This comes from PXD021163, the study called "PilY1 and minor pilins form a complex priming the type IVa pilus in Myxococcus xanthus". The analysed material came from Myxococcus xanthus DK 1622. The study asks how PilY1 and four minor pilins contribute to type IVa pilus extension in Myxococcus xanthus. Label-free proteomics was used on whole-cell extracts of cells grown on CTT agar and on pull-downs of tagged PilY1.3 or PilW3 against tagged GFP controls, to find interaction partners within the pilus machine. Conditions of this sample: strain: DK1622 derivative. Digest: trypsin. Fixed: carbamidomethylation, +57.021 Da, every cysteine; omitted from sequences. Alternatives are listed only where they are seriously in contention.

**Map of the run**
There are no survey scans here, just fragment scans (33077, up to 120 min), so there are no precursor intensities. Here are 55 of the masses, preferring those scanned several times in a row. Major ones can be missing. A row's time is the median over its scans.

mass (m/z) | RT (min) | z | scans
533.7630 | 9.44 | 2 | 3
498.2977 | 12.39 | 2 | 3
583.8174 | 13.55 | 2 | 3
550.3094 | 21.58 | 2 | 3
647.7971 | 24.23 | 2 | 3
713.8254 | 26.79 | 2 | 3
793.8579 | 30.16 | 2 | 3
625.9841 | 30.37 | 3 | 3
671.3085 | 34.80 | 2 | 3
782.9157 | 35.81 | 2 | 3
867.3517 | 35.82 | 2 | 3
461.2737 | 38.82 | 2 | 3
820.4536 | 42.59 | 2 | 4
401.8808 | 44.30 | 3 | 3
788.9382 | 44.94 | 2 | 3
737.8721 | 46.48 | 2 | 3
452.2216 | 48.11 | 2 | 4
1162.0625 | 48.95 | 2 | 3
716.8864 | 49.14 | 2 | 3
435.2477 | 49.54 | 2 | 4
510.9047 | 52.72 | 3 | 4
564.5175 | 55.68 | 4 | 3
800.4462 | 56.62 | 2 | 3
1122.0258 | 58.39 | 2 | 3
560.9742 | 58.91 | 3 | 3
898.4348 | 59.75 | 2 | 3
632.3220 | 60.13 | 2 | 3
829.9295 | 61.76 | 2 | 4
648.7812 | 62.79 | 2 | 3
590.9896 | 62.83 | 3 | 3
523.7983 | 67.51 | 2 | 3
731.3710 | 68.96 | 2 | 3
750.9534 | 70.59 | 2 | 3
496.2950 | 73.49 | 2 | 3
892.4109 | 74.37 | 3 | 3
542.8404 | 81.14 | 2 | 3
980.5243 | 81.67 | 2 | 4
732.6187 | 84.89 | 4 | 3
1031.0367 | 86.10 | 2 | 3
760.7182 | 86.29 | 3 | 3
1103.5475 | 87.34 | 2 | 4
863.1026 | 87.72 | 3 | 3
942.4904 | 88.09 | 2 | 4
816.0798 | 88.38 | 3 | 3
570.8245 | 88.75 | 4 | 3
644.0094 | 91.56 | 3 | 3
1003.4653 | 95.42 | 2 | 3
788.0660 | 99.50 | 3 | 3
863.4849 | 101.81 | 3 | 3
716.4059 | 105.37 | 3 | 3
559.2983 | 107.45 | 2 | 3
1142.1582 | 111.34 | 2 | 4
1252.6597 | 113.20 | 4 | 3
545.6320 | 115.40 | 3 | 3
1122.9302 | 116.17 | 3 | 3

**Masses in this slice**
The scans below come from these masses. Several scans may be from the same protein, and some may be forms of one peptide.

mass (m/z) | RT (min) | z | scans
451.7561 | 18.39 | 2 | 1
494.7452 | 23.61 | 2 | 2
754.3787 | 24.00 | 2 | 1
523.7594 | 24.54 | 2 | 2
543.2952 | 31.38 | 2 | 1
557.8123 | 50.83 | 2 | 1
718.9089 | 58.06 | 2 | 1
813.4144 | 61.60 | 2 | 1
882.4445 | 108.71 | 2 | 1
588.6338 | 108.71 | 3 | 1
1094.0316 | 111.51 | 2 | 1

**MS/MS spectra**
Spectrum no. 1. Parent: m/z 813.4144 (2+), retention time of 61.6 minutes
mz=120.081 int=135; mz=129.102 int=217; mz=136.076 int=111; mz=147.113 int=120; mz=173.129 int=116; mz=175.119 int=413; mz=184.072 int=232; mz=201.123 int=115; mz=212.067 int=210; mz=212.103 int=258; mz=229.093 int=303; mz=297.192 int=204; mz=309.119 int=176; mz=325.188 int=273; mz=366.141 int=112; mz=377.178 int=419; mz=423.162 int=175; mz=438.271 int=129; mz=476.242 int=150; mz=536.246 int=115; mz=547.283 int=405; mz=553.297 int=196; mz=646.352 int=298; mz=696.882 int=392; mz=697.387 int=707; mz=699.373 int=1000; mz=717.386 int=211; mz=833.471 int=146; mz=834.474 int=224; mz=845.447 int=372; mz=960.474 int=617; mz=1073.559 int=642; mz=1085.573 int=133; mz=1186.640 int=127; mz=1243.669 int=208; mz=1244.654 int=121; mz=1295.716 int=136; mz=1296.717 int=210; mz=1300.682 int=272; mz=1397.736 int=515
Fragment ions:
m/z 175.119: y(1) +R
m/z 377.178: y(3) +SD
m/z 476.242: y(4) +V
m/z 547.283: y(5) +A
m/z 646.352: y(6) +V
m/z 717.386: y(7) +A
m/z 845.447: y(8) +Q
m/z 960.474: y(9) +D
m/z 1073.559: y(10) +L
m/z 1186.640: y(11) +L
m/z 1243.669: y(12) +G
m/z 1300.682: y(13) +G
m/z 1397.736: y(14) +P
m/z 699.373: y(14)²⁺
m/z 229.093: b(2) +NN
m/z 212.067: b(2)-NH3
m/z 309.119: b(3)-NH3
m/z 366.141: b(4)-NH3
m/z 423.162: b(5)-NH3
m/z 536.246: b(6)-NH3
m/z 212.103: internal-NP
m/z 325.188: internal-PGGL
m/z 438.271: internal-PGGLL
m/z 553.297: internal-PGGLLD
Sequence: NNPGGLLDQAVAVSDR
Chance of being right: 0.99

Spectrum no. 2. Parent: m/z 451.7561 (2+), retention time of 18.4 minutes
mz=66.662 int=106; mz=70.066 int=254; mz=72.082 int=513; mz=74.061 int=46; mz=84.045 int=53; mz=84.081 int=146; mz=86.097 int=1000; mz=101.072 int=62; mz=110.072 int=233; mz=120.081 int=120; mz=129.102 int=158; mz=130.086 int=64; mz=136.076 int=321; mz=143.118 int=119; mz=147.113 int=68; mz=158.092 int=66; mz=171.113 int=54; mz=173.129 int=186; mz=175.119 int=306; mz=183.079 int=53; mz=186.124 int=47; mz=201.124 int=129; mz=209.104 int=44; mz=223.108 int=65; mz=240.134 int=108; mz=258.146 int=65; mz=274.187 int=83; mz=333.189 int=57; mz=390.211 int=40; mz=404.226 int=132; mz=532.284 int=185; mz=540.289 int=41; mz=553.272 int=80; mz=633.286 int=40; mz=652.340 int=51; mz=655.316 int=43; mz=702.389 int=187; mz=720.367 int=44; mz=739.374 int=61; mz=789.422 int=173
Fragment ions:
m/z 175.119: y(1) +R
m/z 333.189: y(3) +SA
m/z 404.226: y(4) +A
m/z 532.284: y(5) +Q
m/z 702.389: y(7) +GL
m/z 789.422: y(8) +S
m/z 201.124: b(2) +LS
m/z 258.146: b(3) +G
m/z 158.092: y(1)-NH3
m/z 240.134: b(3)-H2O
m/z 173.129: a(2)
m/z 143.118: internal-GL-CO
m/z 171.113: internal-GL
m/z 84.045: imm Q-NH3
m/z 86.097: imm L/I
m/z 101.072: imm Q
Sequence: LSGLQASAR
Chance of being right: 0.99

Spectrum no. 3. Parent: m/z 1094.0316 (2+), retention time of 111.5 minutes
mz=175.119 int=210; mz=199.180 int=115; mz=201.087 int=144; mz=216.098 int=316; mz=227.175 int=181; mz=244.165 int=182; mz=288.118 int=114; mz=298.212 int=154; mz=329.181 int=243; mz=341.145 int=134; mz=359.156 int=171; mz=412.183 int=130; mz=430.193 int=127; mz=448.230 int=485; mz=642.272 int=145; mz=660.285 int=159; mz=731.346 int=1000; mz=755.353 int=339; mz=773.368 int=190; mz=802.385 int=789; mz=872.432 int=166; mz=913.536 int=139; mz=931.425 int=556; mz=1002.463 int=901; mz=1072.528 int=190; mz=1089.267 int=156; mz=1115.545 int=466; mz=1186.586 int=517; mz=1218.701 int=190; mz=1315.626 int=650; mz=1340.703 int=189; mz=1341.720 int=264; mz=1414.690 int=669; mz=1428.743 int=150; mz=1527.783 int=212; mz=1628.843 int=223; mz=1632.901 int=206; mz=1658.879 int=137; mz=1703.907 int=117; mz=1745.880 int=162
Fragment ions:
m/z 175.119: y(1) +R
m/z 448.230: y(3) +WS
m/z 731.346: y(6) +PAD
m/z 802.385: y(7) +A
m/z 931.425: y(8) +E
m/z 1002.463: y(9) +A
m/z 1115.545: y(10) +L
m/z 1186.586: y(11) +A
m/z 1315.626: y(12) +E
m/z 1414.690: y(13) +V
m/z 1527.783: y(14) +L
m/z 1628.843: y(15) +T
m/z 288.118: b(3) +SAE
m/z 359.156: b(4) +A
m/z 430.193: b(5) +A
m/z 660.285: b(7) +ET
m/z 773.368: b(8) +L
m/z 872.432: b(9) +V
m/z 341.145: b(4)-H2O
m/z 412.183: b(5)-H2O
m/z 642.272: b(7)-H2O
m/z 755.353: b(8)-H2O
m/z 201.087: internal-AE
Sequence: SAEAAETLVEALAEAPADWSR
Chance of being right: 0.99

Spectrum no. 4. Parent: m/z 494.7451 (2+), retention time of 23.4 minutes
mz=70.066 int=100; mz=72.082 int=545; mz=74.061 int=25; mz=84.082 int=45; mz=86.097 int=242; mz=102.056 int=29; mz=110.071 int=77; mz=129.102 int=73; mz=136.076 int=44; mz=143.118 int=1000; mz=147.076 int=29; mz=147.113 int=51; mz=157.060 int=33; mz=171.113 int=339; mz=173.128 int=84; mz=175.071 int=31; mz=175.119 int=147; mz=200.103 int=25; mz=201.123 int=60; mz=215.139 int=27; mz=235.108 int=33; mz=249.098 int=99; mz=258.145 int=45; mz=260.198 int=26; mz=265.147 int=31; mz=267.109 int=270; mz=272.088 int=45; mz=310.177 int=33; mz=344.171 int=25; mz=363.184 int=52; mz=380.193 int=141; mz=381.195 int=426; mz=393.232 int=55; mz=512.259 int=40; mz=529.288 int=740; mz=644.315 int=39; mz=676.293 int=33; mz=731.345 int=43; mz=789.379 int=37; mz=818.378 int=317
Fragment ions:
m/z 175.119: y(1) +R
m/z 529.288: y(4) +PAW
m/z 265.147: y(4)²⁺
m/z 644.315: y(5) +D
m/z 731.345: y(6) +S
m/z 818.378: y(7) +S
m/z 171.113: b(2) +AV
m/z 258.145: b(3) +S
m/z 344.171: y(2)-NH3
m/z 512.259: y(4)-NH3
m/z 143.118: a(2)
m/z 147.076: internal-SS-CO
m/z 157.060: internal-SS-H2O
m/z 175.071: internal-SS
m/z 70.066: imm P
m/z 72.082: imm V
Sequence: AVSSDPAWR
Chance of being right: 0.99

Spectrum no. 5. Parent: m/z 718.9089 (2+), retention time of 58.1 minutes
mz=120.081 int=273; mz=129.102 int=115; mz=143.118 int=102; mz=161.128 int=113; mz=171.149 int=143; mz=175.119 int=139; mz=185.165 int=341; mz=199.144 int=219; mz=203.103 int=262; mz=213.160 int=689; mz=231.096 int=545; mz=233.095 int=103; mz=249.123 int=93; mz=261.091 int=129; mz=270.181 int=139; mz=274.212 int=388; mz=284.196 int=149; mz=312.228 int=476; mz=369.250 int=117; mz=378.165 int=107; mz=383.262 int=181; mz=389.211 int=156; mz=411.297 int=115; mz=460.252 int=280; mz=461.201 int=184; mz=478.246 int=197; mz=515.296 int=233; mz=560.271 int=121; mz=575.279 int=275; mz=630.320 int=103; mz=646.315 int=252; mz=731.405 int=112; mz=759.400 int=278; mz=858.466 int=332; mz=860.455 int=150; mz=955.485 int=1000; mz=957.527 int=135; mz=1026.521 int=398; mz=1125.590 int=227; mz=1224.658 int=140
Fragment ions:
m/z 175.119: y(1) +R
m/z 515.296: y(5)
m/z 630.320: y(6) +D
m/z 955.485: y(9) +PID
m/z 478.246: y(9)²⁺
m/z 1026.521: y(10) +A
m/z 1125.590: y(11) +V
m/z 1224.658: y(12) +V
m/z 213.160: b(2) +IV
m/z 312.228: b(3) +V
m/z 411.297: b(4) +V
m/z 185.165: a(2)
m/z 171.149: internal-VV-CO
m/z 199.144: internal-VV
m/z 270.181: internal-VVA
m/z 369.250: internal-VVVA
Sequence: IVVVAPIDDTPAAR
Chance of being right: 0.99

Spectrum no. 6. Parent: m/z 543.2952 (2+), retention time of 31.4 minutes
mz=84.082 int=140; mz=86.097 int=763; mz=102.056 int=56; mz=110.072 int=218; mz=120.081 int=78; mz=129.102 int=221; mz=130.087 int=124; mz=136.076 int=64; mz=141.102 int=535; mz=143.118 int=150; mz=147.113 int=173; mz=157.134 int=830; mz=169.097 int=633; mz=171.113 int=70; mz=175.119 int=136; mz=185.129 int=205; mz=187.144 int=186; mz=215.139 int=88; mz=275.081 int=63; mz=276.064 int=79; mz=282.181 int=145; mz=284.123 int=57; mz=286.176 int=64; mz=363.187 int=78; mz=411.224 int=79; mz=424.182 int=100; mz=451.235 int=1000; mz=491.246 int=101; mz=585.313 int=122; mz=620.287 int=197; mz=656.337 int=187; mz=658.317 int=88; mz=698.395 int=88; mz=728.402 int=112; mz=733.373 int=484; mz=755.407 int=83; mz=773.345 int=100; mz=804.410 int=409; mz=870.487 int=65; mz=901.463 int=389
Fragment ions:
m/z 147.113: y(1) +K
m/z 363.187: y(3) +SE
m/z 491.246: y(4) +Q
m/z 620.287: y(5) +E
m/z 733.373: y(6) +L
m/z 804.410: y(7) +A
m/z 901.463: y(8) +P
m/z 451.235: y(8)²⁺
m/z 185.129: b(2) +AI
m/z 282.181: b(3) +P
m/z 129.102: y(1)-H2O
m/z 130.087: y(1)-NH3
m/z 157.134: a(2)
m/z 141.102: internal-PA-CO
m/z 169.097: internal-PA
m/z 411.224: internal-PALE
m/z 84.082: imm K-NH3
m/z 86.097: imm L/I
m/z 102.056: imm E
Sequence: AIPALEQSEK
Chance of being right: 0.99
Probably co-isolated: VRDVADVVDGPEEAR [z=3] - y(1) 175.119, b(6) 656.337, y(6) 658.317, b(7) 755.407, y(7) 773.345

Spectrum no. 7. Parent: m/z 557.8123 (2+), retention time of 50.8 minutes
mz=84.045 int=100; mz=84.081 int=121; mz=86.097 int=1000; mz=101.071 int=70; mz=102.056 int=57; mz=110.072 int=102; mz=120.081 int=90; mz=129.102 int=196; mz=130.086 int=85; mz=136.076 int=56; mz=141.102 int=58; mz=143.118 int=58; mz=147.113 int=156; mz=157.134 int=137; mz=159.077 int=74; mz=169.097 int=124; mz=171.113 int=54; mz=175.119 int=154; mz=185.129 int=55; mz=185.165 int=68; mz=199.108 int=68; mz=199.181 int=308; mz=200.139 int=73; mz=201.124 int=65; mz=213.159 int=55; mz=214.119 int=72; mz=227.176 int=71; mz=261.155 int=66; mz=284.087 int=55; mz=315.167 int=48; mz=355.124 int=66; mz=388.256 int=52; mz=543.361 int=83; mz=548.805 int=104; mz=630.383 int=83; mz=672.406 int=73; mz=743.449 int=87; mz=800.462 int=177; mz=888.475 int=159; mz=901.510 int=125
Fragment ions:
m/z 175.119: y(1) +R
m/z 543.361: y(5)
m/z 672.406: y(6) +E
m/z 800.462: y(8) +GA
m/z 901.510: y(9) +T
m/z 214.119: b(3) +GGV
m/z 315.167: b(4) +T
m/z 548.805: precursor-H2O²⁺
m/z 157.134: internal-AL-CO
m/z 159.077: internal-TG
m/z 185.129: internal-AL
m/z 199.181: internal-LL-CO
m/z 201.124: internal-VT
m/z 227.176: internal-LL
m/z 84.045: imm E-H2O
m/z 86.097: imm L/I
m/z 102.056: imm E
Sequence: GGVTGAEALLAR
Chance of being right: 0.99

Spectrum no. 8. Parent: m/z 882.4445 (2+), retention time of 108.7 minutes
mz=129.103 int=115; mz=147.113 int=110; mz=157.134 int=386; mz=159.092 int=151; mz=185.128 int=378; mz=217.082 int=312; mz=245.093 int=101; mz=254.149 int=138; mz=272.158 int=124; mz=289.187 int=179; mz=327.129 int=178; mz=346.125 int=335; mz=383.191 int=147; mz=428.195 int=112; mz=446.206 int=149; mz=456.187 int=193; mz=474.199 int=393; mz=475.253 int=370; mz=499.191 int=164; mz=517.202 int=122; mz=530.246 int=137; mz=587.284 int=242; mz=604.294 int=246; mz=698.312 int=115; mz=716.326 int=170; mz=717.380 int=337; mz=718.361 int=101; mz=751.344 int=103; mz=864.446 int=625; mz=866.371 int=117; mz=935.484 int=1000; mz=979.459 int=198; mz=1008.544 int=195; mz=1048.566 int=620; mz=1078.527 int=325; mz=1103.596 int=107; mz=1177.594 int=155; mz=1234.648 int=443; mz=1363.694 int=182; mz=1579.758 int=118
Fragment ions:
m/z 147.113: y(1) +K
m/z 289.187: y(3) +AA
m/z 475.253: y(5) +GE
m/z 604.294: y(6) +E
m/z 717.380: y(7) +L
m/z 864.446: y(8) +F
m/z 935.484: y(9) +A
m/z 1048.566: y(10) +L
m/z 1234.648: y(11) +W
m/z 1363.694: y(12) +E
m/z 1579.758: y(14) +SE
m/z 185.128: b(2) +AL
m/z 272.158: b(3) +S
m/z 530.246: b(5) +EE
m/z 716.326: b(6) +W
m/z 129.103: y(1)-H2O
m/z 254.149: b(3)-H2O
m/z 383.191: b(4)-H2O
m/z 698.312: b(6)-H2O
m/z 157.134: a(2)
m/z 217.082: internal-SE
m/z 346.125: internal-SEE
m/z 159.092: imm W
Sequence: ALSEEWLAFLEGEAAK
Chance of being right: 0.99

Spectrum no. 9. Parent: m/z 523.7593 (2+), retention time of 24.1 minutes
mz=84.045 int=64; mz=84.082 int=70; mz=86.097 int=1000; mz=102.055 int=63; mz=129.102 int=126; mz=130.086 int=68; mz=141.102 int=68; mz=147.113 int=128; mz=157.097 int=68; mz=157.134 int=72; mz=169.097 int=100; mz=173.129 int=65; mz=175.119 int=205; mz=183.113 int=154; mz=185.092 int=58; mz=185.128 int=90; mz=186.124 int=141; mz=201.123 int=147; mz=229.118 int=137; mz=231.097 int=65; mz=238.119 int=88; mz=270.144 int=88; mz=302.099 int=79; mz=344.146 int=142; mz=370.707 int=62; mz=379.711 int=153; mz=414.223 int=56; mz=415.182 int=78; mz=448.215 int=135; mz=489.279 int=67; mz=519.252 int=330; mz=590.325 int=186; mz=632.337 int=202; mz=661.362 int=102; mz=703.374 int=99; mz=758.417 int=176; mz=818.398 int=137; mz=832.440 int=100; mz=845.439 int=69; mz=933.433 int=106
Fragment ions:
m/z 175.119: y(1) +R
m/z 448.215: y(4) +ASD
m/z 519.252: y(5) +A
m/z 632.337: y(6) +L
m/z 703.374: y(7) +A
m/z 818.398: y(8) +D
m/z 933.433: y(9) +D
m/z 229.118: b(2) +LD
m/z 344.146: b(3) +D
m/z 415.182: b(4) +A
m/z 201.123: a(2)
m/z 157.134: internal-AL-CO
m/z 185.128: internal-AL
m/z 302.099: internal-DDA
m/z 86.097: imm L/I
Sequence: LDDALAASDR
Chance of being right: 0.99

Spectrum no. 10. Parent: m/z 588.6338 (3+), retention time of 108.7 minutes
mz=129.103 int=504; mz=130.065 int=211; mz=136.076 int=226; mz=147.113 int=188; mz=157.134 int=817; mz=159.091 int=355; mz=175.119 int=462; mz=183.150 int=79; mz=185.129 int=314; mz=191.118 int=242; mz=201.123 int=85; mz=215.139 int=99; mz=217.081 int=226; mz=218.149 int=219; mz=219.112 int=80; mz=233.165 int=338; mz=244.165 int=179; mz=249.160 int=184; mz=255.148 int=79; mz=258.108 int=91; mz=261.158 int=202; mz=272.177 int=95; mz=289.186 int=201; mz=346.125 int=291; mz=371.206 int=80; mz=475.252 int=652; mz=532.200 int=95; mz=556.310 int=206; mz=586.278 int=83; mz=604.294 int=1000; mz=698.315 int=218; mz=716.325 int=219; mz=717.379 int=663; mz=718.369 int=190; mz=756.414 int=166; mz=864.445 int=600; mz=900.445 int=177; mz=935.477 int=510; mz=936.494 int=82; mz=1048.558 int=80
The same neutral mass as scan 8, in a different charge state and at about the same time. Recurring here: scan 8's y(1), y(3), y(5), y(6), y(7), y(8), y(9) and y(10).
Fragment ions:
m/z 147.113: y(1) +K
m/z 218.149: y(2) +A
m/z 289.186: y(3) +A
m/z 475.252: y(5) +GE
m/z 604.294: y(6) +E
m/z 717.379: y(7) +L
m/z 864.445: y(8) +F
m/z 935.477: y(9) +A
m/z 1048.558: y(10) +L
m/z 185.129: b(2) +AL
m/z 716.325: b(6)
m/z 900.445: b(8) +LA
m/z 129.103: y(1)-H2O
m/z 201.123: y(2)-NH3
m/z 586.278: y(6)-H2O
m/z 698.315: b(6)-H2O
m/z 157.134: a(2)
m/z 244.165: a(3)
m/z 191.118: internal-AF-CO
m/z 217.081: internal-SE
m/z 219.112: internal-AF
m/z 233.165: internal-FL-CO
m/z 258.108: internal-GEA
m/z 261.158: internal-FL
m/z 346.125: internal-SEE
m/z 371.206: internal-WLA
m/z 532.200: internal-SEEW
m/z 159.091: imm W
Sequence: ALSEEWLAFLEGEAAK
Chance of being right: 0.99

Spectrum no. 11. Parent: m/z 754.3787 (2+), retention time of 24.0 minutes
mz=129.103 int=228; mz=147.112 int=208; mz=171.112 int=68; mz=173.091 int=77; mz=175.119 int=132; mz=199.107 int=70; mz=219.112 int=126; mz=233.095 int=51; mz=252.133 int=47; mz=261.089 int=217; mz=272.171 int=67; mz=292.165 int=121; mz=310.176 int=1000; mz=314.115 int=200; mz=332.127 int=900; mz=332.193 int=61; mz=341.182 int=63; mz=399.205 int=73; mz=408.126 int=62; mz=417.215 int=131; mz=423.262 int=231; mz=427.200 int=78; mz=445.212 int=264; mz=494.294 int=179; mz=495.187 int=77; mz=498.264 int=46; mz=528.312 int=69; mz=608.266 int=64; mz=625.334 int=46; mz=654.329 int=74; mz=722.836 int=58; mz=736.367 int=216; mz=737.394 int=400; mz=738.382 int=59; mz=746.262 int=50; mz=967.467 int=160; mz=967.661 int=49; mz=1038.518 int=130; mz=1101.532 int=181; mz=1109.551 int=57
Fragment ions:
m/z 175.119: y(1) +R
m/z 272.171: y(2) +P
m/z 498.264: y(4) +PE
m/z 737.394: y(7) +PAA
m/z 967.467: y(9) +TE
m/z 1038.518: y(10) +A
m/z 1109.551: y(11) +A
m/z 654.329: y(13)²⁺ +PT
m/z 173.091: a(2)
Sequence: AEPTAATEPAAPEPR
Chance of being right: 0.90

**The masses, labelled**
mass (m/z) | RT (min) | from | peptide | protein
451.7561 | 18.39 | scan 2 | LSGLQASAR | Tetratricopeptide repeat protein (Q1CX67)
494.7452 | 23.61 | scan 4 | AVSSDPAWR | Acetyltransferase, GNAT family (Q1D435)
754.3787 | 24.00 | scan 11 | AEPTAATEPAAPEPR | Carboxyl-terminal protease family protein (Q1D0E2)
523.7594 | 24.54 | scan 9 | LDDALAASDR | Tetratricopeptide repeat protein (Q1CX67)
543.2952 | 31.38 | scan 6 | AIPALEQSEK | Tetratricopeptide repeat protein (Q1CX67)
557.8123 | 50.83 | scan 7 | GGVTGAEALLAR | Tetratricopeptide repeat protein (Q1CX67)
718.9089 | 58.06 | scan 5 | IVVVAPIDDTPAAR | Carboxyl-terminal protease family protein (Q1D0E2)
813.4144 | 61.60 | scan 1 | NNPGGLLDQAVAVSDR | Carboxyl-terminal protease family protein (Q1D0E2)
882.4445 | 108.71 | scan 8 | ALSEEWLAFLEGEAAK | Tetratricopeptide repeat protein (Q1CX67)
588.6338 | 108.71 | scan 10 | ALSEEWLAFLEGEAAK | Tetratricopeptide repeat protein (Q1CX67)
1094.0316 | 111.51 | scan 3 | SAEAAETLVEALAEAPADWSR | Tetratricopeptide repeat protein (Q1CX67)

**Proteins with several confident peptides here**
- Scans 1, 5 and 11: 3 peptides of Carboxyl-terminal protease family protein (MXAN_5744, Q1D0E2). These scans cover residues 124-137, 250-265 and 400-414 of its 458 residues.
- Scans 2, 3, 6, 7, 8, 9 and 10: 6 peptides of Tetratricopeptide repeat protein (MXAN_6891, Q1CX67). These scans cover residues 151-162, 172-192, 300-315, 342-351, 373-382 and 443-451 of its 451 residues.